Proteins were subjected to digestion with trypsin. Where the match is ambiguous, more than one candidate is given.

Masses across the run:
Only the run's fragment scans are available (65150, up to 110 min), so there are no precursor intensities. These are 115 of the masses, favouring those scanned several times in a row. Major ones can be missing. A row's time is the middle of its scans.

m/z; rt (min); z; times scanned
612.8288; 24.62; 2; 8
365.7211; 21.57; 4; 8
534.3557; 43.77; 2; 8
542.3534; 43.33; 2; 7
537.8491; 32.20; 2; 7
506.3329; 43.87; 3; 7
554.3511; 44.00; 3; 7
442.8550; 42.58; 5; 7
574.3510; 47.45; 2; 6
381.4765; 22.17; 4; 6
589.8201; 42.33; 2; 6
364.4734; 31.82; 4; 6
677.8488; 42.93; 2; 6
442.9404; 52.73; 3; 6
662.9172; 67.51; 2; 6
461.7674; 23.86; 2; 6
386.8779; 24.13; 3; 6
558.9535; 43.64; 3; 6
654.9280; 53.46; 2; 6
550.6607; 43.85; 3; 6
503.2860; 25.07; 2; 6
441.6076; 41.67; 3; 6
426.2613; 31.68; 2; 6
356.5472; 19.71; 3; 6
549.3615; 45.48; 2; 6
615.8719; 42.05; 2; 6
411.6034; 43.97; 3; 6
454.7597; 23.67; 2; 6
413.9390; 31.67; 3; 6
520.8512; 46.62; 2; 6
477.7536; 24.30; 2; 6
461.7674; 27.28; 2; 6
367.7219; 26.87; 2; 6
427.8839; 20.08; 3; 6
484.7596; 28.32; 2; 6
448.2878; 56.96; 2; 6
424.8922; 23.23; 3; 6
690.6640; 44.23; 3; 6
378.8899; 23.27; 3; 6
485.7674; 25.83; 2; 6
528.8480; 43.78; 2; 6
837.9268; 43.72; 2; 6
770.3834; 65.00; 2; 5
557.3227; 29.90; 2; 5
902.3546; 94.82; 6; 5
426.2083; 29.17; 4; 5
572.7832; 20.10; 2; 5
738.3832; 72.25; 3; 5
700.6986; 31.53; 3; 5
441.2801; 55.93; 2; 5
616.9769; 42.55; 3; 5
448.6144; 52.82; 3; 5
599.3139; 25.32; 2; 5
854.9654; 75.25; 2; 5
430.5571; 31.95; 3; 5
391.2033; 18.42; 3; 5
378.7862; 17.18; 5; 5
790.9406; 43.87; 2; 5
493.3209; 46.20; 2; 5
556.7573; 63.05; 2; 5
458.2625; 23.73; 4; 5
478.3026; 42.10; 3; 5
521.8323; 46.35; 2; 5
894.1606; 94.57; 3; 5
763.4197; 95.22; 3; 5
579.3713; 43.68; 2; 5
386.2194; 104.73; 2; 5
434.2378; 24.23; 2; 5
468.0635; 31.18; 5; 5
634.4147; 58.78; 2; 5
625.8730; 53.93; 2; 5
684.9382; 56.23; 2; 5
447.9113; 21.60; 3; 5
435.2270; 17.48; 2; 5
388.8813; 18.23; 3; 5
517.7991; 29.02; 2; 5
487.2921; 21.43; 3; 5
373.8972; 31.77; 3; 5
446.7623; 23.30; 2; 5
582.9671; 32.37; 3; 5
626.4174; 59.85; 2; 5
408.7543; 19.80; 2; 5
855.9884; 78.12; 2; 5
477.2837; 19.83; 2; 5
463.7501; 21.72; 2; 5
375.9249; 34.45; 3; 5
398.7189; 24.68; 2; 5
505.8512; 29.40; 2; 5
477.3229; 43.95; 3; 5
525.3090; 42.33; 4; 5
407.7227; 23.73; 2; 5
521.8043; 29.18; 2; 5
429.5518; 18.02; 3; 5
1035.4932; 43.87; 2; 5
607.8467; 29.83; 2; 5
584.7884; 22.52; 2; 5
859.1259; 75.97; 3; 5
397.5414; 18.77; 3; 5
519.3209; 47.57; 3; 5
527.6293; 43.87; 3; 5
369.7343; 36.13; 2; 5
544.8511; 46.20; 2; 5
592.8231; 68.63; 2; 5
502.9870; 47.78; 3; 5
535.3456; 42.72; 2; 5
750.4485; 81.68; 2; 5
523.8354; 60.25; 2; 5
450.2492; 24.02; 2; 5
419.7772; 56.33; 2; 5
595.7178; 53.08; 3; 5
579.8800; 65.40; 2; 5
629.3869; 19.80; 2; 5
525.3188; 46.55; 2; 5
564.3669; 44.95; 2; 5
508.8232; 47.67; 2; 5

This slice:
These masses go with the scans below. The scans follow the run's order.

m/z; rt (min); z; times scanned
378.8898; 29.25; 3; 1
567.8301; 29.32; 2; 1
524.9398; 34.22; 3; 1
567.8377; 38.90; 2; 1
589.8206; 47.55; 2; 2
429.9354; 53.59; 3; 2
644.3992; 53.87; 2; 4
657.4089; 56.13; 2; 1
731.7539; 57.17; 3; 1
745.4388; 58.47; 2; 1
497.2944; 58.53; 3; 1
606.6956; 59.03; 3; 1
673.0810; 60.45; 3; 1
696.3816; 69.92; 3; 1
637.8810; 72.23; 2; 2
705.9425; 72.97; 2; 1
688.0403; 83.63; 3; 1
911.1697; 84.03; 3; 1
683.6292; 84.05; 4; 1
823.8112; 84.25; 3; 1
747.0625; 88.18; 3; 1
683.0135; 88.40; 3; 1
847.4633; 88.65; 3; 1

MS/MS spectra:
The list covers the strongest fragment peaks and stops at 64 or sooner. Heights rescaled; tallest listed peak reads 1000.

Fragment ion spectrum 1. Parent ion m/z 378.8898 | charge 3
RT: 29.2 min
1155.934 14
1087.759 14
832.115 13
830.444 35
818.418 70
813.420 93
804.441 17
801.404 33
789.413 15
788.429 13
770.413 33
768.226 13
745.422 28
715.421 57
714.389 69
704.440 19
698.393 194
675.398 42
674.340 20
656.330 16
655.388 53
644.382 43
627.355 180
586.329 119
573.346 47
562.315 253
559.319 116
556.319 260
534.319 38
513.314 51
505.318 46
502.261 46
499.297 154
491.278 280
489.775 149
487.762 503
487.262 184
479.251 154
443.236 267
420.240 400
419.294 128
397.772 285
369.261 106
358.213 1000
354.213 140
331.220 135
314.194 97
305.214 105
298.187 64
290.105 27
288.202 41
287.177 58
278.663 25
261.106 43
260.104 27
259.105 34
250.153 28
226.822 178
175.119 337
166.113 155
Rank 1: (tmtpro)-DAALERR
Estimated confidence: almost certain
Peak annotations:
1155.934 14 (?)
1087.759 14 (?)
832.115 13 (?)
830.444 35 (?)
818.418 70 (?)
813.420 93 (?)
804.441 17 (b5)
801.404 33 (?)
789.413 15 (?)
788.429 13 (?)
770.413 33 (?)
768.226 13 (?)
745.422 28 (?)
715.421 57 (y6)
714.389 69 (?)
704.440 19 (?)
698.393 194 (y6-NH3)
675.398 42 (b4)
674.340 20 (?)
656.330 16 (?)
655.388 53 (?)
644.382 43 (y5)
627.355 180 (y5-NH3)
586.329 119 (?)
573.346 47 (y4)
562.315 253 (b3)
559.319 116 (?)
556.319 260 (y4-NH3)
534.319 38 (a3)
513.314 51 (?)
505.318 46 (?)
502.261 46 (?)
499.297 154 (?)
491.278 280 (b2)
489.775 149 (?)
487.762 503 (?)
487.262 184 (?)
479.251 154 (?)
443.236 267 (y3-NH3)
420.240 400 (b1)
419.294 128 (?)
397.772 285 (?)
369.261 106 (?)
358.213 1000 (y6^2+)
354.213 140 (?)
331.220 135 (y2)
314.194 97 (y2-NH3)
305.214 105 (intact tag)
298.187 64 (?)
290.105 27 (?)
288.202 41 (?)
287.177 58 (y4^2+)
278.663 25 (y4-NH3^2+)
261.106 43 (?)
260.104 27 (?)
259.105 34 (?)
250.153 28 (?)
226.822 178 (?)
175.119 337 (y1)
166.113 155 (y2^2+)

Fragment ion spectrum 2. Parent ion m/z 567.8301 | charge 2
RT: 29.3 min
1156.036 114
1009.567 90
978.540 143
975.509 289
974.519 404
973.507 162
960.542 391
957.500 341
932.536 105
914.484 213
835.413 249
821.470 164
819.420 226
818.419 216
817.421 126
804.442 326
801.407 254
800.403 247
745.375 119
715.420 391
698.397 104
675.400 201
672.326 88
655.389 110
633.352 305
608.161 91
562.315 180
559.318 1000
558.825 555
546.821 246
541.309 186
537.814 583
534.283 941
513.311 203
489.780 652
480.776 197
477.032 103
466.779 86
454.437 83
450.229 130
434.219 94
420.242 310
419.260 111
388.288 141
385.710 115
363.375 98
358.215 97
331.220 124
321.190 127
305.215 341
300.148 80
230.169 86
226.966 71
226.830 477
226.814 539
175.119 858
The same neutral mass as scan 1, at another charge and at about the same time. Recurring here: scan 1's b1, b3, b4, b5, y1, y2, y6 and y6^2+.
Rank 1: (tmtpro)-DAALERR
Estimated confidence: highly likely
Peak annotations:
1156.036 114 (?)
1009.567 90 (?)
978.540 143 (?)
975.509 289 (?)
974.519 404 (?)
973.507 162 (?)
960.542 391 (b6)
957.500 341 (?)
932.536 105 (?)
914.484 213 (?)
835.413 249 (?)
821.470 164 (?)
819.420 226 (?)
818.419 216 (?)
817.421 126 (?)
804.442 326 (b5)
801.407 254 (?)
800.403 247 (?)
745.375 119 (?)
715.420 391 (y6)
698.397 104 (y6-NH3)
675.400 201 (b4)
672.326 88 (?)
655.389 110 (?)
633.352 305 (?)
608.161 91 (?)
562.315 180 (b3)
559.318 1000 (parent-NH3^2+)
558.825 555 (parent-H2O^2+)
546.821 246 (?)
541.309 186 (?)
537.814 583 (?)
534.283 941 (?)
513.311 203 (?)
489.780 652 (?)
480.776 197 (b6^2+)
477.032 103 (?)
466.779 86 (?)
454.437 83 (?)
450.229 130 (?)
434.219 94 (?)
420.242 310 (b1)
419.260 111 (?)
388.288 141 (?)
385.710 115 (?)
363.375 98 (?)
358.215 97 (y6^2+)
331.220 124 (y2)
321.190 127 (?)
305.215 341 (intact tag)
300.148 80 (?)
230.169 86 (?)
226.966 71 (?)
226.830 477 (?)
226.814 539 (?)
175.119 858 (y1)

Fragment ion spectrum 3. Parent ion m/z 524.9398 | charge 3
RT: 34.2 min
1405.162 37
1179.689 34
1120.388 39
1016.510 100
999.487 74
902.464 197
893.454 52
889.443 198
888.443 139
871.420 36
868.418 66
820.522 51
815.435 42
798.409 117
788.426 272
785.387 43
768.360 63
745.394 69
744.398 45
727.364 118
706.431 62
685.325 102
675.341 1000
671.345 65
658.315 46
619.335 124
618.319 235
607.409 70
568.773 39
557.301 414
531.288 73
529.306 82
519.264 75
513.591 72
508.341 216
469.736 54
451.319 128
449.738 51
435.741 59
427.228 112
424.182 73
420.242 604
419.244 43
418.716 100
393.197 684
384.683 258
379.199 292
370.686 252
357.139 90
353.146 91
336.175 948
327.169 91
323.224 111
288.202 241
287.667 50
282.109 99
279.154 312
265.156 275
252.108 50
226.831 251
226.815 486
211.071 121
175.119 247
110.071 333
Rank 1: (tmtpro)-DHNNLGSNELR
Estimated confidence: almost certain
Peak annotations:
1405.162 37 (?)
1179.689 34 (?)
1120.388 39 (?)
1016.510 100 (y9)
999.487 74 (y9-NH3)
902.464 197 (y8)
893.454 52 (?)
889.443 198 (?)
888.443 139 (?)
871.420 36 (?)
868.418 66 (?)
820.522 51 (?)
815.435 42 (?)
798.409 117 (?)
788.426 272 (y7)
785.387 43 (b4)
768.360 63 (b4-NH3)
745.394 69 (?)
744.398 45 (?)
727.364 118 (?)
706.431 62 (?)
685.325 102 (?)
675.341 1000 (y6)
671.345 65 (b3)
658.315 46 (y6-NH3)
619.335 124 (?)
618.319 235 (y5)
607.409 70 (?)
568.773 39 (y10-NH3^2+)
557.301 414 (b2)
531.288 73 (y4)
529.306 82 (a2)
519.264 75 (parent-NH3^3+)
513.591 72 (?)
508.341 216 (?)
469.736 54 (b6-NH3^2+)
451.319 128 (?)
449.738 51 (b5^2+)
435.741 59 (?)
427.228 112 (?)
424.182 73 (?)
420.242 604 (b1)
419.244 43 (?)
418.716 100 (?)
393.197 684 (b4^2+)
384.683 258 (b4-NH3^2+)
379.199 292 (?)
370.686 252 (?)
357.139 90 (?)
353.146 91 (?)
336.175 948 (b3^2+)
327.169 91 (b3-H2O^2+)
323.224 111 (?)
288.202 241 (y2)
287.667 50 (?)
282.109 99 (?)
279.154 312 (b2^2+)
265.156 275 (?)
252.108 50 (internal HN)
226.831 251 (?)
226.815 486 (?)
211.071 121 (?)
175.119 247 (y1)
110.071 333 (immonium H)

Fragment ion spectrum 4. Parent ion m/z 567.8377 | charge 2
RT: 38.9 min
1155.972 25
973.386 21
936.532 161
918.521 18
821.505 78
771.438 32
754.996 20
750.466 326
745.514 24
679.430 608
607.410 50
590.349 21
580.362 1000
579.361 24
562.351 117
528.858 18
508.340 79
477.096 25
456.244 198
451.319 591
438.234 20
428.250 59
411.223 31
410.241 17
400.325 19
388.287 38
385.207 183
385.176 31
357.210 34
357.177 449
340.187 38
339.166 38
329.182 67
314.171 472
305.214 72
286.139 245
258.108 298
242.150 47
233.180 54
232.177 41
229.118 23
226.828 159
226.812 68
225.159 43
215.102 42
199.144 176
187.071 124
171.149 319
Rank 1: VVDAAVEK(tmtpro)
Estimated confidence: almost certain
Peak annotations:
1155.972 25 (?)
973.386 21 (?)
936.532 161 (y6)
918.521 18 (y6-H2O)
821.505 78 (y5)
771.438 32 (?)
754.996 20 (?)
750.466 326 (y4)
745.514 24 (?)
679.430 608 (y3)
607.410 50 (?)
590.349 21 (?)
580.362 1000 (y2)
579.361 24 (?)
562.351 117 (y2-H2O)
528.858 18 (?)
508.340 79 (?)
477.096 25 (?)
456.244 198 (b5)
451.319 591 (y1)
438.234 20 (b5-H2O)
428.250 59 (a5)
411.223 31 (?)
410.241 17 (?)
400.325 19 (?)
388.287 38 (?)
385.207 183 (b4)
385.176 31 (?)
357.210 34 (a4)
357.177 449 (internal VDAA)
340.187 38 (?)
339.166 38 (?)
329.182 67 (?)
314.171 472 (b3)
305.214 72 (intact tag)
286.139 245 (internal VDA)
258.108 298 (internal DAA)
242.150 47 (internal AAV)
233.180 54 (?)
232.177 41 (?)
229.118 23 (internal VE)
226.828 159 (?)
226.812 68 (?)
225.159 43 (?)
215.102 42 (internal VD)
199.144 176 (b2)
187.071 124 (internal DA)
171.149 319 (a2)

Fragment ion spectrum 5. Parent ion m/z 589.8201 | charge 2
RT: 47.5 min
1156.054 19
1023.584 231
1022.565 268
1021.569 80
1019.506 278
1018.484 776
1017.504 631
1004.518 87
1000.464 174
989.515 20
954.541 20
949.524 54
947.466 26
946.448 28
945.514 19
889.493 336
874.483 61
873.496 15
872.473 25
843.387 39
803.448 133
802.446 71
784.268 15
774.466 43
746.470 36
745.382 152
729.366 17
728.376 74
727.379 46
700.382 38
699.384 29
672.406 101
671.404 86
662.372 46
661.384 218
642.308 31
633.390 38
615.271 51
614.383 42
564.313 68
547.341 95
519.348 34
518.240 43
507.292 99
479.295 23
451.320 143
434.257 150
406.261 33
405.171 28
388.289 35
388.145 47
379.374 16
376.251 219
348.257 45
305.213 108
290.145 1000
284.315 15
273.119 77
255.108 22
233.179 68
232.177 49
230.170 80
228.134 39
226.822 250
Rank 1: (tmtpro)-ELNIDDR
Estimated confidence: almost certain
Peak annotations:
1156.054 19 (?)
1023.584 231 (?)
1022.565 268 (?)
1021.569 80 (?)
1019.506 278 (?)
1018.484 776 (?)
1017.504 631 (?)
1004.518 87 (b6)
1000.464 174 (?)
989.515 20 (?)
954.541 20 (?)
949.524 54 (?)
947.466 26 (?)
946.448 28 (?)
945.514 19 (?)
889.493 336 (b5)
874.483 61 (?)
873.496 15 (?)
872.473 25 (b5-NH3)
843.387 39 (?)
803.448 133 (?)
802.446 71 (?)
784.268 15 (?)
774.466 43 (b4)
746.470 36 (a4)
745.382 152 (y6)
729.366 17 (?)
728.376 74 (?)
727.379 46 (y6-H2O)
700.382 38 (?)
699.384 29 (?)
672.406 101 (?)
671.404 86 (?)
662.372 46 (?)
661.384 218 (b3)
642.308 31 (?)
633.390 38 (a3)
615.271 51 (y5-NH3)
614.383 42 (?)
564.313 68 (?)
547.341 95 (b2)
519.348 34 (a2)
518.240 43 (?)
507.292 99 (?)
479.295 23 (?)
451.320 143 (?)
434.257 150 (b1)
406.261 33 (a1)
405.171 28 (y3)
388.289 35 (?)
388.145 47 (y3-NH3)
379.374 16 (?)
376.251 219 (?)
348.257 45 (?)
305.213 108 (intact tag)
290.145 1000 (y2)
284.315 15 (?)
273.119 77 (y2-NH3)
255.108 22 (?)
233.179 68 (?)
232.177 49 (?)
230.170 80 (?)
228.134 39 (?)
226.822 250 (?)

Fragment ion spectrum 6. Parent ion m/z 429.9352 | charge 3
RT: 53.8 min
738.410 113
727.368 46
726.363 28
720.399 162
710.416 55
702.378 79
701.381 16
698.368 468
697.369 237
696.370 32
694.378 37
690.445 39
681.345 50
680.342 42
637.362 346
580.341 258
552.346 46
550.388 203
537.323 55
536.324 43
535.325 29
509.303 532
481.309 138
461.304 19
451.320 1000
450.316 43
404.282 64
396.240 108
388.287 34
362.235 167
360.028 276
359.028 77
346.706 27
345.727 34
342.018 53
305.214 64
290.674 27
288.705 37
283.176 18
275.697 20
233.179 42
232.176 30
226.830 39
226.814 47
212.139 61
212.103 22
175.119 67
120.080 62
Rank 1: (tmtpro)-GFAGTVK(tmtpro)
Estimated confidence: almost certain
Peak annotations:
738.410 113 (b5)
727.368 46 (?)
726.363 28 (?)
720.399 162 (b5-H2O)
710.416 55 (a5)
702.378 79 (?)
701.381 16 (?)
698.368 468 (?)
697.369 237 (?)
696.370 32 (?)
694.378 37 (?)
690.445 39 (y4-H2O)
681.345 50 (?)
680.342 42 (?)
637.362 346 (b4)
580.341 258 (b3)
552.346 46 (a3)
550.388 203 (y2)
537.323 55 (?)
536.324 43 (?)
535.325 29 (?)
509.303 532 (b2)
481.309 138 (a2)
461.304 19 (?)
451.320 1000 (y1)
450.316 43 (?)
404.282 64 (?)
396.240 108 (?)
388.287 34 (?)
362.235 167 (b1)
360.028 276 (?)
359.028 77 (?)
346.706 27 (?)
345.727 34 (y4-H2O^2+)
342.018 53 (?)
305.214 64 (intact tag)
290.674 27 (?)
288.705 37 (?)
283.176 18 (?)
275.697 20 (y2^2+)
233.179 42 (?)
232.176 30 (?)
226.830 39 (?)
226.814 47 (?)
212.139 61 (?)
212.103 22 (?)
175.119 67 (?)
120.080 62 (immonium F)

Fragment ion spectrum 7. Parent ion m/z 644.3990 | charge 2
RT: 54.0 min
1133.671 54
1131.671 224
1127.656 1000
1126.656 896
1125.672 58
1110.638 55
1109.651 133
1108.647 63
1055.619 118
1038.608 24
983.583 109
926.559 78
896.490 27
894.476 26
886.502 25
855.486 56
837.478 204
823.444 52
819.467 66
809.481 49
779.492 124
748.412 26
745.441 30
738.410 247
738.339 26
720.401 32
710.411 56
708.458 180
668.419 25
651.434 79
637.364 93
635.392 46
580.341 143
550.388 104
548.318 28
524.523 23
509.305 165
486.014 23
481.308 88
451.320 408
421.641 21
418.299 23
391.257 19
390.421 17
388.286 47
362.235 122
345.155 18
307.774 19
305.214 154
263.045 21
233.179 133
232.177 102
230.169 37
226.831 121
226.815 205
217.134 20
The same neutral mass as scan 6, in a different charge state and at about the same time. Shared peaks include scan 6's b1, b2, b3, b4, b5, y1 and y2.
Rank 1: (tmtpro)-GFAGTVK(tmtpro)
Estimated confidence: almost certain
Peak annotations:
1133.671 54 (?)
1131.671 224 (?)
1127.656 1000 (?)
1126.656 896 (?)
1125.672 58 (?)
1110.638 55 (?)
1109.651 133 (?)
1108.647 63 (?)
1055.619 118 (?)
1038.608 24 (?)
983.583 109 (?)
926.559 78 (y6)
896.490 27 (?)
894.476 26 (?)
886.502 25 (?)
855.486 56 (?)
837.478 204 (b6)
823.444 52 (?)
819.467 66 (b6-H2O)
809.481 49 (a6)
779.492 124 (y5)
748.412 26 (?)
745.441 30 (?)
738.410 247 (b5)
738.339 26 (?)
720.401 32 (b5-H2O)
710.411 56 (a5)
708.458 180 (y4)
668.419 25 (?)
651.434 79 (y3)
637.364 93 (b4)
635.392 46 (parent-H2O^2+)
580.341 143 (b3)
550.388 104 (y2)
548.318 28 (?)
524.523 23 (?)
509.305 165 (b2)
486.014 23 (?)
481.308 88 (a2)
451.320 408 (y1)
421.641 21 (?)
418.299 23 (?)
391.257 19 (?)
390.421 17 (?)
388.286 47 (?)
362.235 122 (b1)
345.155 18 (?)
307.774 19 (?)
305.214 154 (intact tag)
263.045 21 (?)
233.179 133 (?)
232.177 102 (?)
230.169 37 (?)
226.831 121 (?)
226.815 205 (?)
217.134 20 (?)

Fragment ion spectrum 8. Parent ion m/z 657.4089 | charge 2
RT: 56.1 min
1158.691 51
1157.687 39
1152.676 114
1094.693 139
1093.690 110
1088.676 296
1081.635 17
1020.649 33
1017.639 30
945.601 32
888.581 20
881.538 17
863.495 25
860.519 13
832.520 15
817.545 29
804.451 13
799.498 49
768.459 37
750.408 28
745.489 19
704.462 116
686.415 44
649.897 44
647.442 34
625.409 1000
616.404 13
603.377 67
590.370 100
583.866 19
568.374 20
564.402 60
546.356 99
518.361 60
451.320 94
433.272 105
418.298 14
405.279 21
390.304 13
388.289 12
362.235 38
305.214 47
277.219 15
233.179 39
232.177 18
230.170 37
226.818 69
Rank 1: (tmtpro)-GAIGM(ox)LK(tmtpro)
Estimated confidence: more likely than not
Other possibilities: (tmtpro)-GALGM(ox)LK(tmtpro) (less likely)
Peak annotations (best match):
1158.691 51 (?)
1157.687 39 (?)
1152.676 114 (?)
1094.693 139 (?)
1093.690 110 (?)
1088.676 296 (?)
1081.635 17 (?)
1020.649 33 (?)
1017.639 30 (?)
945.601 32 (?)
888.581 20 (y6-CH4SO)
881.538 17 (y5)
863.495 25 (b6)
860.519 13 (?)
832.520 15 (?)
817.545 29 (y5-CH4SO)
804.451 13 (?)
799.498 49 (b6-CH4SO)
768.459 37 (y4)
750.408 28 (b5)
745.489 19 (?)
704.462 116 (y4-CH4SO)
686.415 44 (b5-CH4SO)
649.897 44 (?)
647.442 34 (y3-CH4SO)
625.409 1000 (parent-CH4SO^2+)
616.404 13 (?)
603.377 67 (b4)
590.370 100 (?)
583.866 19 (?)
568.374 20 (?)
564.402 60 (y2)
546.356 99 (b3)
518.361 60 (a3)
451.320 94 (y1)
433.272 105 (b2)
418.298 14 (?)
405.279 21 (a2)
390.304 13 (?)
388.289 12 (?)
362.235 38 (b1)
305.214 47 (intact tag)
277.219 15 (?)
233.179 39 (?)
232.177 18 (?)
230.170 37 (?)
226.818 69 (?)

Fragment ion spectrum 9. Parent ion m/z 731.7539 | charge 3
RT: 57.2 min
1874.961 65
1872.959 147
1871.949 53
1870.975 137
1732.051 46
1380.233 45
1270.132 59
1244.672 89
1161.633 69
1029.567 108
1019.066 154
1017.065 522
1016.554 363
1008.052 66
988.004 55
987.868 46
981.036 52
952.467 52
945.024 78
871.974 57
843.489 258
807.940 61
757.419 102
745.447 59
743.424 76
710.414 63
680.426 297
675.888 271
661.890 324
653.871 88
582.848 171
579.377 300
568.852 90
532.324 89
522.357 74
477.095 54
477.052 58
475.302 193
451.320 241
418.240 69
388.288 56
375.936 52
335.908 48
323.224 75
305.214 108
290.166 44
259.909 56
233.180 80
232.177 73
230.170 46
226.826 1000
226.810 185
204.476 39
Rank 1: (tmtpro)-PK(tmtpro)DNTWYTGAK(tmtpro)
Estimated confidence: almost certain
Peak annotations:
1874.961 65 (?)
1872.959 147 (?)
1871.949 53 (?)
1870.975 137 (?)
1732.051 46 (?)
1380.233 45 (?)
1270.132 59 (?)
1244.672 89 (?)
1161.633 69 (?)
1029.567 108 (y6)
1019.066 154 (?)
1017.065 522 (?)
1016.554 363 (?)
1008.052 66 (?)
988.004 55 (?)
987.868 46 (?)
981.036 52 (?)
952.467 52 (?)
945.024 78 (?)
871.974 57 (b10^2+)
843.489 258 (y5)
807.940 61 (b8^2+)
757.419 102 (b7^2+)
745.447 59 (?)
743.424 76 (?)
710.414 63 (?)
680.426 297 (y4)
675.888 271 (b6^2+)
661.890 324 (?)
653.871 88 (?)
582.848 171 (b5^2+)
579.377 300 (y3)
568.852 90 (?)
532.324 89 (b4^2+)
522.357 74 (y2)
477.095 54 (?)
477.052 58 (?)
475.302 193 (b3^2+)
451.320 241 (y1)
418.240 69 (?)
388.288 56 (?)
375.936 52 (?)
335.908 48 (?)
323.224 75 (?)
305.214 108 (intact tag)
290.166 44 (?)
259.909 56 (?)
233.180 80 (?)
232.177 73 (?)
230.170 46 (?)
226.826 1000 (?)
226.810 185 (?)
204.476 39 (?)

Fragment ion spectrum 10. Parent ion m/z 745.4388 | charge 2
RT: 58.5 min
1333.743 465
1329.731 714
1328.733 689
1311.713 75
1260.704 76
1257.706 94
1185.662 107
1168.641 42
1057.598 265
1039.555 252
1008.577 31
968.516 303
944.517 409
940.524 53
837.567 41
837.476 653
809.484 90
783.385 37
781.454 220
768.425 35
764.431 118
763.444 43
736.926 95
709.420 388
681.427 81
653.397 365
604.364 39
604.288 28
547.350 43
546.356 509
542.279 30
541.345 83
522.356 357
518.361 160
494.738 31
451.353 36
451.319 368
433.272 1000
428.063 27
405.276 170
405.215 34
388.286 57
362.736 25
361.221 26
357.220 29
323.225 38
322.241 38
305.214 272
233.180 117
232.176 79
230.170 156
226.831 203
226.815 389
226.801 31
Rank 1: (tmtpro)-QIYQMAK(tmtpro)
Estimated confidence: almost certain
Peak annotations:
1333.743 465 (?)
1329.731 714 (?)
1328.733 689 (?)
1311.713 75 (?)
1260.704 76 (?)
1257.706 94 (?)
1185.662 107 (?)
1168.641 42 (?)
1057.598 265 (y6)
1039.555 252 (b6)
1008.577 31 (?)
968.516 303 (b5)
944.517 409 (y5)
940.524 53 (a5)
837.567 41 (?)
837.476 653 (b4)
809.484 90 (a4)
783.385 37 (?)
781.454 220 (y4)
768.425 35 (?)
764.431 118 (y4-NH3)
763.444 43 (y4-H2O)
736.926 95 (parent-NH3^2+)
709.420 388 (b3)
681.427 81 (a3)
653.397 365 (y3)
604.364 39 (?)
604.288 28 (?)
547.350 43 (?)
546.356 509 (b2)
542.279 30 (?)
541.345 83 (?)
522.356 357 (y2)
518.361 160 (a2)
494.738 31 (?)
451.353 36 (?)
451.319 368 (y1)
433.272 1000 (b1)
428.063 27 (?)
405.276 170 (a1)
405.215 34 (internal IYQ)
388.286 57 (?)
362.736 25 (?)
361.221 26 (?)
357.220 29 (?)
323.225 38 (?)
322.241 38 (?)
305.214 272 (intact tag)
233.180 117 (?)
232.176 79 (?)
230.170 156 (?)
226.831 203 (?)
226.815 389 (?)
226.801 31 (?)

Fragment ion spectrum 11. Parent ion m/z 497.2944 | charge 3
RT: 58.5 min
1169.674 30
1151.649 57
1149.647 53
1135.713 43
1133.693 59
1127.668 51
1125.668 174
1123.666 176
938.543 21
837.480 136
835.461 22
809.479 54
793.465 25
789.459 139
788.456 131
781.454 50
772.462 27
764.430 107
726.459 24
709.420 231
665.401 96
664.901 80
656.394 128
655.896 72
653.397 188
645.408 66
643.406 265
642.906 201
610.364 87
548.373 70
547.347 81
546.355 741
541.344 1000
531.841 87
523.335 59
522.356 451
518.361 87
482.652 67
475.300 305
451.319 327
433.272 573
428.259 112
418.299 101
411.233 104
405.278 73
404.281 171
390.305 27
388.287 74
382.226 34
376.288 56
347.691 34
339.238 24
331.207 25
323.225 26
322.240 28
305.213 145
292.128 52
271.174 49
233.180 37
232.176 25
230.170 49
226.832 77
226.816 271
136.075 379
The same neutral mass as scan 10, in a different charge state and at about the same time. The peaks in common include that scan's b1, b2, b3, b4, y1, y2, y3 and y4.
Rank 1: (tmtpro)-QIYQMAK(tmtpro)
Estimated confidence: almost certain
Peak annotations:
1169.674 30 (?)
1151.649 57 (?)
1149.647 53 (?)
1135.713 43 (?)
1133.693 59 (?)
1127.668 51 (?)
1125.668 174 (?)
1123.666 176 (?)
938.543 21 (?)
837.480 136 (b4)
835.461 22 (?)
809.479 54 (a4)
793.465 25 (?)
789.459 139 (?)
788.456 131 (?)
781.454 50 (y4)
772.462 27 (?)
764.430 107 (y4-NH3)
726.459 24 (?)
709.420 231 (b3)
665.401 96 (?)
664.901 80 (?)
656.394 128 (?)
655.896 72 (?)
653.397 188 (y3)
645.408 66 (?)
643.406 265 (?)
642.906 201 (?)
610.364 87 (?)
548.373 70 (?)
547.347 81 (?)
546.355 741 (b2)
541.344 1000 (?)
531.841 87 (?)
523.335 59 (?)
522.356 451 (y2)
518.361 87 (a2)
482.652 67 (?)
475.300 305 (?)
451.319 327 (y1)
433.272 573 (b1)
428.259 112 (?)
418.299 101 (?)
411.233 104 (?)
405.278 73 (a1)
404.281 171 (?)
390.305 27 (?)
388.287 74 (?)
382.226 34 (?)
376.288 56 (?)
347.691 34 (?)
339.238 24 (?)
331.207 25 (?)
323.225 26 (?)
322.240 28 (?)
305.213 145 (intact tag)
292.128 52 (?)
271.174 49 (?)
233.180 37 (?)
232.176 25 (?)
230.170 49 (?)
226.832 77 (?)
226.816 271 (?)
136.075 379 (immonium Y)

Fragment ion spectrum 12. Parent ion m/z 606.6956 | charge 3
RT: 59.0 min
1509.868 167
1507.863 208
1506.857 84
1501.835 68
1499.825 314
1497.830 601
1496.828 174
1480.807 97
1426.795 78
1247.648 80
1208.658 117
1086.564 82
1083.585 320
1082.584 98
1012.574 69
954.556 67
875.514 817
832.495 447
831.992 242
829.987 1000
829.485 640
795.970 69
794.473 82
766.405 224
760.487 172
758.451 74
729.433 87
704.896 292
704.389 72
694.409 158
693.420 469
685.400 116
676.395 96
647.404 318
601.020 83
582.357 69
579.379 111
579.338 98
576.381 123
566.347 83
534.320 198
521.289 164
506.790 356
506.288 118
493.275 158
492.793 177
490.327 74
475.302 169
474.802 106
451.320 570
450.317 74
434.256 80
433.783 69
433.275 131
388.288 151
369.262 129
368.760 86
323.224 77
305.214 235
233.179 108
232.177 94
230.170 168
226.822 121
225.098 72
Rank 1: (tmtpro)-QTLIDHLNQK(tmtpro)
Estimated confidence: almost certain
Peak annotations:
1509.868 167 (?)
1507.863 208 (?)
1506.857 84 (?)
1501.835 68 (?)
1499.825 314 (?)
1497.830 601 (?)
1496.828 174 (?)
1480.807 97 (?)
1426.795 78 (?)
1247.648 80 (?)
1208.658 117 (?)
1086.564 82 (?)
1083.585 320 (?)
1082.584 98 (?)
1012.574 69 (b6)
954.556 67 (?)
875.514 817 (b5)
832.495 447 (?)
831.992 242 (?)
829.987 1000 (?)
829.485 640 (?)
795.970 69 (?)
794.473 82 (?)
766.405 224 (?)
760.487 172 (b4)
758.451 74 (?)
729.433 87 (?)
704.896 292 (?)
704.389 72 (?)
694.409 158 (?)
693.420 469 (y3)
685.400 116 (?)
676.395 96 (y3-NH3)
647.404 318 (b3)
601.020 83 (parent-NH3^3+)
582.357 69 (?)
579.379 111 (y2)
579.338 98 (?)
576.381 123 (?)
566.347 83 (?)
534.320 198 (b2)
521.289 164 (y6-NH3^2+)
506.790 356 (b6^2+)
506.288 118 (?)
493.275 158 (?)
492.793 177 (?)
490.327 74 (?)
475.302 169 (?)
474.802 106 (?)
451.320 570 (y1)
450.317 74 (?)
434.256 80 (?)
433.783 69 (?)
433.275 131 (b1)
388.288 151 (?)
369.262 129 (?)
368.760 86 (?)
323.224 77 (?)
305.214 235 (intact tag)
233.179 108 (?)
232.177 94 (?)
230.170 168 (?)
226.822 121 (?)
225.098 72 (?)

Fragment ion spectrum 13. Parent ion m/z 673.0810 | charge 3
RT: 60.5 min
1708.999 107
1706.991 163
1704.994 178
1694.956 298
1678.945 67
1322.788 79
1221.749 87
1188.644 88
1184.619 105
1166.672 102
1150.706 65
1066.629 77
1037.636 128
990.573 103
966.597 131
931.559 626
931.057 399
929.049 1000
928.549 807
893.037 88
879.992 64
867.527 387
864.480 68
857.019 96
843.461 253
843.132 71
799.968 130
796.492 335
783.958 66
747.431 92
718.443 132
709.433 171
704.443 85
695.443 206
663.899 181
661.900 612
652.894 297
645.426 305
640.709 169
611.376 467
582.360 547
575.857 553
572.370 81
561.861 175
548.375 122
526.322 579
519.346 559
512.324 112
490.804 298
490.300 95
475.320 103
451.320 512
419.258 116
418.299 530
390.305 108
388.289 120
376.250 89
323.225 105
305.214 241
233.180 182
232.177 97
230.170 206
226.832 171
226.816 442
Rank 1: (tmtpro)-NK(tmtpro)EAVATIMK(tmtpro)
Estimated confidence: almost certain
Peak annotations:
1708.999 107 (?)
1706.991 163 (?)
1704.994 178 (?)
1694.956 298 (?)
1678.945 67 (?)
1322.788 79 (b7)
1221.749 87 (b6)
1188.644 88 (?)
1184.619 105 (?)
1166.672 102 (y8)
1150.706 65 (b5)
1066.629 77 (?)
1037.636 128 (y7)
990.573 103 (?)
966.597 131 (y6)
931.559 626 (?)
931.057 399 (?)
929.049 1000 (?)
928.549 807 (?)
893.037 88 (?)
879.992 64 (?)
867.527 387 (y5)
864.480 68 (?)
857.019 96 (?)
843.461 253 (?)
843.132 71 (?)
799.968 130 (?)
796.492 335 (y4)
783.958 66 (b9^2+)
747.431 92 (?)
718.443 132 (b8^2+)
709.433 171 (b8-H2O^2+)
704.443 85 (?)
695.443 206 (y3)
663.899 181 (?)
661.900 612 (b7^2+)
652.894 297 (b7-H2O^2+)
645.426 305 (?)
640.709 169 (?)
611.376 467 (b6^2+)
582.360 547 (y2)
575.857 553 (b5^2+)
572.370 81 (?)
561.861 175 (?)
548.375 122 (?)
526.322 579 (b4^2+)
519.346 559 (?)
512.324 112 (?)
490.804 298 (b3^2+)
490.300 95 (?)
475.320 103 (?)
451.320 512 (y1)
419.258 116 (b1)
418.299 530 (?)
390.305 108 (?)
388.289 120 (?)
376.250 89 (?)
323.225 105 (?)
305.214 241 (intact tag)
233.180 182 (?)
232.177 97 (?)
230.170 206 (?)
226.832 171 (?)
226.816 442 (?)

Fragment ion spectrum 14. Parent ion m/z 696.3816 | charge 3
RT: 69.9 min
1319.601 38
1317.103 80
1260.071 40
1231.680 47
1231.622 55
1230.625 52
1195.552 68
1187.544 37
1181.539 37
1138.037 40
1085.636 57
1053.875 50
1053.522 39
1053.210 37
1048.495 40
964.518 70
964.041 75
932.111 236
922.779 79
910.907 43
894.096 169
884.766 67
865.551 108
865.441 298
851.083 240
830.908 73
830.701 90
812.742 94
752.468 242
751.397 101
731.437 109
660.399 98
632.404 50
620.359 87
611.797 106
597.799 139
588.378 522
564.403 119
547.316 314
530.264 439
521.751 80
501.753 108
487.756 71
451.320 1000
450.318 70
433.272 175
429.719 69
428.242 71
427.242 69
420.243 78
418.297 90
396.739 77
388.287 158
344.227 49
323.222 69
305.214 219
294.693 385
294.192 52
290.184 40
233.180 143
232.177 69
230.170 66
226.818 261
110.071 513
Rank 1: (tmtpro)-DVTMNHGYLGMIK(tmtpro)
Estimated confidence: almost certain
Peak annotations:
1319.601 38 (?)
1317.103 80 (?)
1260.071 40 (?)
1231.680 47 (?)
1231.622 55 (?)
1230.625 52 (?)
1195.552 68 (?)
1187.544 37 (?)
1181.539 37 (?)
1138.037 40 (?)
1085.636 57 (y7)
1053.875 50 (?)
1053.522 39 (?)
1053.210 37 (?)
1048.495 40 (?)
964.518 70 (?)
964.041 75 (?)
932.111 236 (?)
922.779 79 (?)
910.907 43 (?)
894.096 169 (?)
884.766 67 (?)
865.551 108 (y5)
865.441 298 (b5)
851.083 240 (?)
830.908 73 (?)
830.701 90 (?)
812.742 94 (?)
752.468 242 (y4)
751.397 101 (b4)
731.437 109 (?)
660.399 98 (?)
632.404 50 (?)
620.359 87 (b3)
611.797 106 (b8^2+)
597.799 139 (?)
588.378 522 (?)
564.403 119 (y2)
547.316 314 (?)
530.264 439 (b7^2+)
521.751 80 (b7-NH3^2+)
501.753 108 (b6^2+)
487.756 71 (?)
451.320 1000 (y1)
450.318 70 (?)
433.272 175 (?)
429.719 69 (?)
428.242 71 (?)
427.242 69 (?)
420.243 78 (b1)
418.297 90 (?)
396.739 77 (?)
388.287 158 (?)
344.227 49 (?)
323.222 69 (?)
305.214 219 (intact tag)
294.693 385 (?)
294.192 52 (?)
290.184 40 (?)
233.180 143 (?)
232.177 69 (?)
230.170 66 (?)
226.818 261 (?)
110.071 513 (immonium H)

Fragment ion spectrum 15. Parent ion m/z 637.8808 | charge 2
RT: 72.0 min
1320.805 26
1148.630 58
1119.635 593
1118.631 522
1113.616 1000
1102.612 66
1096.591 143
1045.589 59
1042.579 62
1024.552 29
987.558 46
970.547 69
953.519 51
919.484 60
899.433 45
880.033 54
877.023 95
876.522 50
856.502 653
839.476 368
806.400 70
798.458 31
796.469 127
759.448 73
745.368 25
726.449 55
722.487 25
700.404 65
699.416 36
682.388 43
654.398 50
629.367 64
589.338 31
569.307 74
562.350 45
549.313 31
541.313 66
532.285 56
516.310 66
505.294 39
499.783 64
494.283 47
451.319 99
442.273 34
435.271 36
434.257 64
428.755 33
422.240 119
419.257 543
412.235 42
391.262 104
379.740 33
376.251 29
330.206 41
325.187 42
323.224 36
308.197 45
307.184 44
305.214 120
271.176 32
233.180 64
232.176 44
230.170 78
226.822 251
Rank 1: (tmtpro)-NPPLNFLR
Estimated confidence: more likely than not
Peak annotations:
1320.805 26 (?)
1148.630 58 (?)
1119.635 593 (?)
1118.631 522 (?)
1113.616 1000 (?)
1102.612 66 (?)
1096.591 143 (?)
1045.589 59 (?)
1042.579 62 (?)
1024.552 29 (?)
987.558 46 (b6)
970.547 69 (?)
953.519 51 (?)
919.484 60 (?)
899.433 45 (?)
880.033 54 (?)
877.023 95 (?)
876.522 50 (?)
856.502 653 (y7)
839.476 368 (y7-NH3)
806.400 70 (?)
798.458 31 (?)
796.469 127 (?)
759.448 73 (y6)
745.368 25 (?)
726.449 55 (b4)
722.487 25 (?)
700.404 65 (?)
699.416 36 (?)
682.388 43 (internal PPLNFL)
654.398 50 (?)
629.367 64 (parent-NH3^2+)
589.338 31 (?)
569.307 74 (internal PPLNF)
562.350 45 (?)
549.313 31 (y4)
541.313 66 (?)
532.285 56 (y4-NH3)
516.310 66 (b2)
505.294 39 (?)
499.783 64 (?)
494.283 47 (?)
451.319 99 (?)
442.273 34 (?)
435.271 36 (y3)
434.257 64 (?)
428.755 33 (y7^2+)
422.240 119 (internal PPLN)
419.257 543 (b1)
412.235 42 (?)
391.262 104 (a1)
379.740 33 (?)
376.251 29 (?)
330.206 41 (?)
325.187 42 (internal PLN)
323.224 36 (?)
308.197 45 (internal PPL)
307.184 44 (?)
305.214 120 (intact tag)
271.176 32 (y2-NH3)
233.180 64 (?)
232.176 44 (?)
230.170 78 (?)
226.822 251 (?)

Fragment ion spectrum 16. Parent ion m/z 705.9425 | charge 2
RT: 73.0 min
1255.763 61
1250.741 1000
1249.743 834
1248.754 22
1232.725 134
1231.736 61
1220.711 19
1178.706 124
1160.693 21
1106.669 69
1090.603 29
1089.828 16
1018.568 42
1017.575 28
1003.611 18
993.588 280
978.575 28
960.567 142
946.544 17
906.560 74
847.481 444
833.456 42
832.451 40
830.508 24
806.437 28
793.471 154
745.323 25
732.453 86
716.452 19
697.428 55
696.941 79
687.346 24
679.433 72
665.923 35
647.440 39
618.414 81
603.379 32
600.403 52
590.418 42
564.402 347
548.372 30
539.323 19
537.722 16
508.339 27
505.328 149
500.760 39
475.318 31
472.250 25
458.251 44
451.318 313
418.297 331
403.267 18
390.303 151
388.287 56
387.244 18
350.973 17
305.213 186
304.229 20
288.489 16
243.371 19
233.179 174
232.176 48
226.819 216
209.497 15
Rank 1: (tmtpro)-ISLNDLK(tmtpro)
Estimated confidence: highly likely
Peak annotations:
1255.763 61 (?)
1250.741 1000 (?)
1249.743 834 (?)
1248.754 22 (?)
1232.725 134 (?)
1231.736 61 (?)
1220.711 19 (?)
1178.706 124 (?)
1160.693 21 (?)
1106.669 69 (?)
1090.603 29 (?)
1089.828 16 (?)
1018.568 42 (?)
1017.575 28 (?)
1003.611 18 (?)
993.588 280 (y6)
978.575 28 (?)
960.567 142 (b6)
946.544 17 (?)
906.560 74 (y5)
847.481 444 (b5)
833.456 42 (?)
832.451 40 (?)
830.508 24 (?)
806.437 28 (?)
793.471 154 (y4)
745.323 25 (?)
732.453 86 (b4)
716.452 19 (?)
697.428 55 (parent-NH3^2+)
696.941 79 (parent-H2O^2+)
687.346 24 (?)
679.433 72 (y3)
665.923 35 (?)
647.440 39 (?)
618.414 81 (b3)
603.379 32 (?)
600.403 52 (b3-H2O)
590.418 42 (a3)
564.402 347 (y2)
548.372 30 (?)
539.323 19 (?)
537.722 16 (?)
508.339 27 (?)
505.328 149 (b2)
500.760 39 (?)
475.318 31 (?)
472.250 25 (?)
458.251 44 (?)
451.318 313 (y1)
418.297 331 (b1)
403.267 18 (?)
390.303 151 (a1)
388.287 56 (?)
387.244 18 (?)
350.973 17 (?)
305.213 186 (intact tag)
304.229 20 (?)
288.489 16 (?)
243.371 19 (?)
233.179 174 (?)
232.176 48 (?)
226.819 216 (?)
209.497 15 (?)

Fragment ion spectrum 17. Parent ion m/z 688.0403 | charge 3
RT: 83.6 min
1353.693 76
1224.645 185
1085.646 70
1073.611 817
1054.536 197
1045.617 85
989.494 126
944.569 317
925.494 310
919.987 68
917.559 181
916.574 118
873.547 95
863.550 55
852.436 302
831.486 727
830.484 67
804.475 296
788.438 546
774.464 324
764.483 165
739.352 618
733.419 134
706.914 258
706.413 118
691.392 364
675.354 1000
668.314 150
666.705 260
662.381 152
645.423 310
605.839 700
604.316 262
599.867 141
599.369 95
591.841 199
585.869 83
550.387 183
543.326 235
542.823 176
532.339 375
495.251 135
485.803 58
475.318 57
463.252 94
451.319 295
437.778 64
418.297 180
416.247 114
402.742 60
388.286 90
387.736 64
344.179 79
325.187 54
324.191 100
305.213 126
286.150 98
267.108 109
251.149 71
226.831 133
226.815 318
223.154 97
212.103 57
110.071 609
Rank 1: (tmtpro)-LNLEGLEHIAAFM(ox)QR
Estimated confidence: almost certain
Peak annotations:
1353.693 76 (y12-CH4SO)
1224.645 185 (y11-CH4SO)
1085.646 70 (?)
1073.611 817 (b7)
1054.536 197 (y9-CH4SO)
1045.617 85 (a7)
989.494 126 (y8)
944.569 317 (b6)
925.494 310 (y8-CH4SO)
919.987 68 (?)
917.559 181 (?)
916.574 118 (a6)
873.547 95 (?)
863.550 55 (?)
852.436 302 (y7)
831.486 727 (b5)
830.484 67 (?)
804.475 296 (?)
788.438 546 (y7-CH4SO)
774.464 324 (b4)
764.483 165 (?)
739.352 618 (y6)
733.419 134 (b11^2+)
706.914 258 (?)
706.413 118 (?)
691.392 364 (?)
675.354 1000 (y6-CH4SO)
668.314 150 (y5)
666.705 260 (parent-CH4SO^3+)
662.381 152 (b9^2+)
645.423 310 (b3)
605.839 700 (b8^2+)
604.316 262 (y5-CH4SO)
599.867 141 (?)
599.369 95 (?)
591.841 199 (?)
585.869 83 (?)
550.387 183 (?)
543.326 235 (?)
542.823 176 (?)
532.339 375 (b2)
495.251 135 (y8^2+)
485.803 58 (?)
475.318 57 (?)
463.252 94 (y8-CH4SO^2+)
451.319 295 (?)
437.778 64 (?)
418.297 180 (b1)
416.247 114 (?)
402.742 60 (?)
388.286 90 (?)
387.736 64 (?)
344.179 79 (?)
325.187 54 (?)
324.191 100 (?)
305.213 126 (intact tag)
286.150 98 (y2-NH3)
267.108 109 (internal EH)
251.149 71 (internal HI)
226.831 133 (?)
226.815 318 (?)
223.154 97 (internal HI-CO)
212.103 57 (?)
110.071 609 (immonium H)

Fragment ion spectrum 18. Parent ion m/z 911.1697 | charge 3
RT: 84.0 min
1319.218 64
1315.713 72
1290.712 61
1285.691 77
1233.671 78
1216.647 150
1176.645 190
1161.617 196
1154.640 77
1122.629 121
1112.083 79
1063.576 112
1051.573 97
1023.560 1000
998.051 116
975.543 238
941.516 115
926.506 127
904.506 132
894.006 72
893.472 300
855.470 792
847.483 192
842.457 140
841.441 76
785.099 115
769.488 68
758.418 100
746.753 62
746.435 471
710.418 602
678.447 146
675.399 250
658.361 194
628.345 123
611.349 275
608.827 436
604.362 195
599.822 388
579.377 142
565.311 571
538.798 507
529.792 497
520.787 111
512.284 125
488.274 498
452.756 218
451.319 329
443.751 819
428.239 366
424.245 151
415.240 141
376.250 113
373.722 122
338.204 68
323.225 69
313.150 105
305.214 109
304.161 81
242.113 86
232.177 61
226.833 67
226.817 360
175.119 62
Rank 1: (tmtpro)-EAVAATGATASVIYVPAPFC(cam)K(tmtpro)
Estimated confidence: almost certain
Peak annotations:
1319.218 64 (?)
1315.713 72 (b12-H2O)
1290.712 61 (?)
1285.691 77 (y8)
1233.671 78 (?)
1216.647 150 (b11-H2O)
1176.645 190 (?)
1161.617 196 (?)
1154.640 77 (?)
1122.629 121 (y7)
1112.083 79 (?)
1063.576 112 (?)
1051.573 97 (?)
1023.560 1000 (y6)
998.051 116 (?)
975.543 238 (b8)
941.516 115 (?)
926.506 127 (y5)
904.506 132 (b7)
894.006 72 (?)
893.472 300 (?)
855.470 792 (y4)
847.483 192 (b6)
842.457 140 (?)
841.441 76 (?)
785.099 115 (?)
769.488 68 (?)
758.418 100 (y3)
746.753 62 (?)
746.435 471 (b5)
710.418 602 (?)
678.447 146 (?)
675.399 250 (b4)
658.361 194 (?)
628.345 123 (?)
611.349 275 (y2)
608.827 436 (?)
604.362 195 (b3)
599.822 388 (?)
579.377 142 (?)
565.311 571 (?)
538.798 507 (?)
529.792 497 (?)
520.787 111 (?)
512.284 125 (y6^2+)
488.274 498 (?)
452.756 218 (?)
451.319 329 (y1)
443.751 819 (?)
428.239 366 (y4^2+)
424.245 151 (?)
415.240 141 (?)
376.250 113 (?)
373.722 122 (?)
338.204 68 (?)
323.225 69 (?)
313.150 105 (?)
305.214 109 (intact tag)
304.161 81 (?)
242.113 86 (?)
232.177 61 (?)
226.833 67 (?)
226.817 360 (?)
175.119 62 (?)

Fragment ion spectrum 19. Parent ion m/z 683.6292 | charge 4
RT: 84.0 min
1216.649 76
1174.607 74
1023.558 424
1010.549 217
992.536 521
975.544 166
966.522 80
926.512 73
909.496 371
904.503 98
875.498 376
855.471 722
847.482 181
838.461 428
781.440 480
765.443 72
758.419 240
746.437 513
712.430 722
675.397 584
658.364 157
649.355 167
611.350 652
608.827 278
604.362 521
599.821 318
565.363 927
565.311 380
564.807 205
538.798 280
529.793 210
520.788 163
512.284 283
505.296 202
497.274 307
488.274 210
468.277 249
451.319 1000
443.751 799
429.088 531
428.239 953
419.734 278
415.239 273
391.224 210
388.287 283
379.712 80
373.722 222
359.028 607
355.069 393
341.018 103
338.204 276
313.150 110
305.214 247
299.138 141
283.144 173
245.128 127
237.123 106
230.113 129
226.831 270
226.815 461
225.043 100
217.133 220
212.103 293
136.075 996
Same neutral mass as scan 18, in a different charge state and at about the same time. The peaks in common include scan 18's y1, y2, y3, y4, y4^2+, y5, y6 and y6^2+.
Rank 1: (tmtpro)-EAVAATGATASVIYVPAPFC(cam)K(tmtpro)
Estimated confidence: almost certain
Peak annotations:
1216.649 76 (b11-H2O)
1174.607 74 (?)
1023.558 424 (y6)
1010.549 217 (?)
992.536 521 (?)
975.544 166 (b8)
966.522 80 (?)
926.512 73 (y5)
909.496 371 (?)
904.503 98 (b7)
875.498 376 (?)
855.471 722 (y4)
847.482 181 (b6)
838.461 428 (?)
781.440 480 (?)
765.443 72 (?)
758.419 240 (y3)
746.437 513 (b5)
712.430 722 (?)
675.397 584 (b4)
658.364 157 (?)
649.355 167 (?)
611.350 652 (y2)
608.827 278 (?)
604.362 521 (b3)
599.821 318 (?)
565.363 927 (?)
565.311 380 (?)
564.807 205 (?)
538.798 280 (?)
529.793 210 (?)
520.788 163 (?)
512.284 283 (y6^2+)
505.296 202 (b2)
497.274 307 (?)
488.274 210 (?)
468.277 249 (?)
451.319 1000 (y1)
443.751 799 (?)
429.088 531 (?)
428.239 953 (y4^2+)
419.734 278 (?)
415.239 273 (?)
391.224 210 (?)
388.287 283 (?)
379.712 80 (y3^2+)
373.722 222 (?)
359.028 607 (?)
355.069 393 (?)
341.018 103 (?)
338.204 276 (?)
313.150 110 (?)
305.214 247 (intact tag)
299.138 141 (?)
283.144 173 (?)
245.128 127 (internal PF)
237.123 106 (?)
230.113 129 (internal ATG)
226.831 270 (?)
226.815 461 (?)
225.043 100 (?)
217.133 220 (internal PF-CO)
212.103 293 (internal ATG-H2O)
136.075 996 (immonium Y)
Probable co-eluting peptide: (tmtpro)-YVDVGATYYFNK(tmtpro), 3+, precursor 683.37. Ions: y2 565.363, y3 712.430, b4 781.440, b5 838.461, y4 875.498, b6 909.496, b7 1010.549

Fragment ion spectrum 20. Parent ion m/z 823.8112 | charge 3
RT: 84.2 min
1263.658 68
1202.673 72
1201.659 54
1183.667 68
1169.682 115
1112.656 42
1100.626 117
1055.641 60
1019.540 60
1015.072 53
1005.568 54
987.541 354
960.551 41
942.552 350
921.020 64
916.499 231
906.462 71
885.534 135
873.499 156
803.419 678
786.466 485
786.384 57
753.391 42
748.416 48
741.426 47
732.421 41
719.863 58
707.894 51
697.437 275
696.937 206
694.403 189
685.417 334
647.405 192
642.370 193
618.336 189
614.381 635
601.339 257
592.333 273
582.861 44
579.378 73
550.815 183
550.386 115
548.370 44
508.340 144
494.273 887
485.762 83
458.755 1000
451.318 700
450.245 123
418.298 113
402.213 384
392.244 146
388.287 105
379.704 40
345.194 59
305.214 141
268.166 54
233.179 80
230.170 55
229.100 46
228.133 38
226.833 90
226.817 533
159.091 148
Rank 1: (tmtpro)-SPEANLALTVGGIGVTAYK(tmtpro)
Estimated confidence: almost certain
Peak annotations:
1263.658 68 (?)
1202.673 72 (b9 13C)
1201.659 54 (b9)
1183.667 68 (b9-H2O)
1169.682 115 (y9)
1112.656 42 (y8)
1100.626 117 (b8)
1055.641 60 (y7)
1019.540 60 (?)
1015.072 53 (?)
1005.568 54 (?)
987.541 354 (b7)
960.551 41 (?)
942.552 350 (y6)
921.020 64 (?)
916.499 231 (b6)
906.462 71 (?)
885.534 135 (y5)
873.499 156 (?)
803.419 678 (b5)
786.466 485 (y4)
786.384 57 (b5-NH3)
753.391 42 (?)
748.416 48 (?)
741.426 47 (?)
732.421 41 (?)
719.863 58 (?)
707.894 51 (?)
697.437 275 (?)
696.937 206 (?)
694.403 189 (?)
685.417 334 (y3)
647.405 192 (?)
642.370 193 (?)
618.336 189 (b3)
614.381 635 (y2)
601.339 257 (?)
592.333 273 (?)
582.861 44 (?)
579.378 73 (?)
550.815 183 (?)
550.386 115 (?)
548.370 44 (?)
508.340 144 (?)
494.273 887 (?)
485.762 83 (?)
458.755 1000 (?)
451.318 700 (y1)
450.245 123 (?)
418.298 113 (?)
402.213 384 (?)
392.244 146 (b1)
388.287 105 (?)
379.704 40 (?)
345.194 59 (?)
305.214 141 (intact tag)
268.166 54 (?)
233.179 80 (?)
230.170 55 (?)
229.100 46 (?)
228.133 38 (internal NL)
226.833 90 (?)
226.817 533 (?)
159.091 148 (?)

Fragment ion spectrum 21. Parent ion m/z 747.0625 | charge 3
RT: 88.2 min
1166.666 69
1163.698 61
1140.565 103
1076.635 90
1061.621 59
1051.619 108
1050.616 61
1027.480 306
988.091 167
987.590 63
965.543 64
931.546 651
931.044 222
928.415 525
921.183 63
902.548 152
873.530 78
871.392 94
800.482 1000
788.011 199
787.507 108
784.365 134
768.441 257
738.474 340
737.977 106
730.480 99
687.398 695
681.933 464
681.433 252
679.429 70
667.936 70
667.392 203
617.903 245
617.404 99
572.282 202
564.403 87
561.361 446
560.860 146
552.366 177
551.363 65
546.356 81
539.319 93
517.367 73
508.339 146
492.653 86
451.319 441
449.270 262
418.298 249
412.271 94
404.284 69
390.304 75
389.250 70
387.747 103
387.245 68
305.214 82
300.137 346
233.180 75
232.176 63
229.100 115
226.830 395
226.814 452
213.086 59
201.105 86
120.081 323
Rank 1: (tmtpro)-IGPDIPMAIVGSPDYFSR
Estimated confidence: almost certain
Peak annotations:
1166.666 69 (?)
1163.698 61 (?)
1140.565 103 (y10)
1076.635 90 (?)
1061.621 59 (?)
1051.619 108 (?)
1050.616 61 (?)
1027.480 306 (y9)
988.091 167 (?)
987.590 63 (?)
965.543 64 (?)
931.546 651 (?)
931.044 222 (?)
928.415 525 (y8)
921.183 63 (?)
902.548 152 (?)
873.530 78 (?)
871.392 94 (y7)
800.482 1000 (b5)
788.011 199 (?)
787.507 108 (?)
784.365 134 (y6)
768.441 257 (?)
738.474 340 (?)
737.977 106 (?)
730.480 99 (?)
687.398 695 (b4)
681.933 464 (?)
681.433 252 (?)
679.429 70 (?)
667.936 70 (?)
667.392 203 (?)
617.903 245 (?)
617.404 99 (?)
572.282 202 (y4)
564.403 87 (?)
561.361 446 (?)
560.860 146 (?)
552.366 177 (?)
551.363 65 (?)
546.356 81 (?)
539.319 93 (?)
517.367 73 (?)
508.339 146 (?)
492.653 86 (?)
451.319 441 (?)
449.270 262 (?)
418.298 249 (b1)
412.271 94 (?)
404.284 69 (?)
390.304 75 (a1)
389.250 70 (?)
387.747 103 (?)
387.245 68 (?)
305.214 82 (intact tag)
300.137 346 (internal PMA)
233.180 75 (?)
232.176 63 (?)
229.100 115 (?)
226.830 395 (?)
226.814 452 (?)
213.086 59 (?)
201.105 86 (?)
120.081 323 (immonium F)

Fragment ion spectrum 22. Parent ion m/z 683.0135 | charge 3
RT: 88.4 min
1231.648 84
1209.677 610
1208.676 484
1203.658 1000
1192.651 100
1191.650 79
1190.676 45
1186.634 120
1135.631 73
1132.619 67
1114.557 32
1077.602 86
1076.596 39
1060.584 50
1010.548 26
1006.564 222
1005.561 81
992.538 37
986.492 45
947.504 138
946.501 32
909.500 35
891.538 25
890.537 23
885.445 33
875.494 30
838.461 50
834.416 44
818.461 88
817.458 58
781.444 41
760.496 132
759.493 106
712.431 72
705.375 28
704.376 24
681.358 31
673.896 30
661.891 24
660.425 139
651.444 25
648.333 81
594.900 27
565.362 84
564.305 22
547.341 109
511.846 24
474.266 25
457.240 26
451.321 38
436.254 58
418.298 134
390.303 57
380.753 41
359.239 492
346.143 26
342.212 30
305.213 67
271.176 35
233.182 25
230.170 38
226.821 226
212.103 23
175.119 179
Rank 1: (tmtpro)-MPDWVQTGFTEYLR
Estimated confidence: highly likely
Peak annotations:
1231.648 84 (?)
1209.677 610 (?)
1208.676 484 (?)
1203.658 1000 (?)
1192.651 100 (?)
1191.650 79 (?)
1190.676 45 (?)
1186.634 120 (?)
1135.631 73 (?)
1132.619 67 (?)
1114.557 32 (y9)
1077.602 86 (?)
1076.596 39 (?)
1060.584 50 (?)
1010.548 26 (?)
1006.564 222 (?)
1005.561 81 (?)
992.538 37 (?)
986.492 45 (y8)
947.504 138 (?)
946.501 32 (?)
909.500 35 (?)
891.538 25 (?)
890.537 23 (?)
885.445 33 (y7)
875.494 30 (?)
838.461 50 (?)
834.416 44 (b4)
818.461 88 (?)
817.458 58 (?)
781.444 41 (?)
760.496 132 (?)
759.493 106 (?)
712.431 72 (?)
705.375 28 (?)
704.376 24 (?)
681.358 31 (y5)
673.896 30 (?)
661.891 24 (?)
660.425 139 (?)
651.444 25 (?)
648.333 81 (b3)
594.900 27 (?)
565.362 84 (?)
564.305 22 (?)
547.341 109 (?)
511.846 24 (?)
474.266 25 (?)
457.240 26 (?)
451.321 38 (?)
436.254 58 (b1)
418.298 134 (?)
390.303 57 (?)
380.753 41 (?)
359.239 492 (?)
346.143 26 (?)
342.212 30 (?)
305.213 67 (intact tag)
271.176 35 (y2-NH3)
233.182 25 (?)
230.170 38 (?)
226.821 226 (?)
212.103 23 (?)
175.119 179 (y1)
Probable co-eluting peptide: (tmtpro)-IEIVMDALR, 2+, precursor 682.40. Ions: y3 359.239, y4 474.266, b2 547.341, b3 660.425, y6 704.376, b4 759.493, y7 817.458, b5 890.537, y8 946.501, b6 1005.561, b7 1076.596

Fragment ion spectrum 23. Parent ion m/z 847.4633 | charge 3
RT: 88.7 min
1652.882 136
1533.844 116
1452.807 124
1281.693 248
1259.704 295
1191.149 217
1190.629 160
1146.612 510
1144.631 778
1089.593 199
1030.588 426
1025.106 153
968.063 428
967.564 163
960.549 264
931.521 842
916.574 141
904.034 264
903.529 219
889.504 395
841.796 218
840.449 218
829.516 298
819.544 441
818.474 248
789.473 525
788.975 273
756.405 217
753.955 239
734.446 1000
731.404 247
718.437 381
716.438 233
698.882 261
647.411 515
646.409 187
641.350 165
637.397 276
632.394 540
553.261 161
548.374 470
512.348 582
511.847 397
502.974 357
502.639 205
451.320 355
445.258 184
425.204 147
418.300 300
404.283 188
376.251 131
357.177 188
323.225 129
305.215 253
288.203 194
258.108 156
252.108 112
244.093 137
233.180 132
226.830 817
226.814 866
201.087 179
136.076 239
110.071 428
Rank 1: (tmtpro)-VLDWAAEGLHNVSISQVELR
Estimated confidence: almost certain
Peak annotations:
1652.882 136 (?)
1533.844 116 (?)
1452.807 124 (?)
1281.693 248 (y11)
1259.704 295 (b9)
1191.149 217 (?)
1190.629 160 (?)
1146.612 510 (b8)
1144.631 778 (y10)
1089.593 199 (b7)
1030.588 426 (y9)
1025.106 153 (?)
968.063 428 (?)
967.564 163 (?)
960.549 264 (b6)
931.521 842 (y8)
916.574 141 (?)
904.034 264 (?)
903.529 219 (?)
889.504 395 (b5)
841.796 218 (parent-NH3^3+)
840.449 218 (?)
829.516 298 (?)
819.544 441 (?)
818.474 248 (b4)
789.473 525 (?)
788.975 273 (?)
756.405 217 (?)
753.955 239 (?)
734.446 1000 (?)
731.404 247 (y6)
718.437 381 (?)
716.438 233 (?)
698.882 261 (b10^2+)
647.411 515 (?)
646.409 187 (?)
641.350 165 (y11^2+)
637.397 276 (?)
632.394 540 (b3)
553.261 161 (?)
548.374 470 (?)
512.348 582 (?)
511.847 397 (?)
502.974 357 (?)
502.639 205 (?)
451.320 355 (?)
445.258 184 (?)
425.204 147 (?)
418.300 300 (?)
404.283 188 (b1)
376.251 131 (?)
357.177 188 (internal QVE)
323.225 129 (?)
305.215 253 (intact tag)
288.203 194 (y2)
258.108 156 (internal AEG)
252.108 112 (?)
244.093 137 (?)
233.180 132 (?)
226.830 817 (?)
226.814 866 (?)
201.087 179 (?)
136.076 239 (?)
110.071 428 (immonium H)

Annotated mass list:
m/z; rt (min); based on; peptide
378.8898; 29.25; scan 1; (tmtpro)-DAALERR
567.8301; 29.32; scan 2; (tmtpro)-DAALERR
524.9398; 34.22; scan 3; (tmtpro)-DHNNLGSNELR
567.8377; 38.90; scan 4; VVDAAVEK(tmtpro)
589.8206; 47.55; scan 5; (tmtpro)-ELNIDDR
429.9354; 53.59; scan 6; (tmtpro)-GFAGTVK(tmtpro)
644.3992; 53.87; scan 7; (tmtpro)-GFAGTVK(tmtpro)
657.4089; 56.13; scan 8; (tmtpro)-GAIGM(ox)LK(tmtpro) (I or L uncertain)
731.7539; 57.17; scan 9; (tmtpro)-PK(tmtpro)DNTWYTGAK(tmtpro)
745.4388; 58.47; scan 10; (tmtpro)-QIYQMAK(tmtpro)
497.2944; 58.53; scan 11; (tmtpro)-QIYQMAK(tmtpro)
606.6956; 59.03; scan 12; (tmtpro)-QTLIDHLNQK(tmtpro)
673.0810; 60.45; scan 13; (tmtpro)-NK(tmtpro)EAVATIMK(tmtpro)
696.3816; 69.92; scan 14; (tmtpro)-DVTMNHGYLGMIK(tmtpro)
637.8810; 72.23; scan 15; (tmtpro)-NPPLNFLR (uncertain)
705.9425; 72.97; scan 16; (tmtpro)-ISLNDLK(tmtpro)
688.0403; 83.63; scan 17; (tmtpro)-LNLEGLEHIAAFM(ox)QR
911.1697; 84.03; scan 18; (tmtpro)-EAVAATGATASVIYVPAPFC(cam)K(tmtpro)
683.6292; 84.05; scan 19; (tmtpro)-EAVAATGATASVIYVPAPFC(cam)K(tmtpro)
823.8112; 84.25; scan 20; (tmtpro)-SPEANLALTVGGIGVTAYK(tmtpro)
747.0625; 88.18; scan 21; (tmtpro)-IGPDIPMAIVGSPDYFSR
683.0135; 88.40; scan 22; (tmtpro)-MPDWVQTGFTEYLR
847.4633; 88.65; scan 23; (tmtpro)-VLDWAAEGLHNVSISQVELR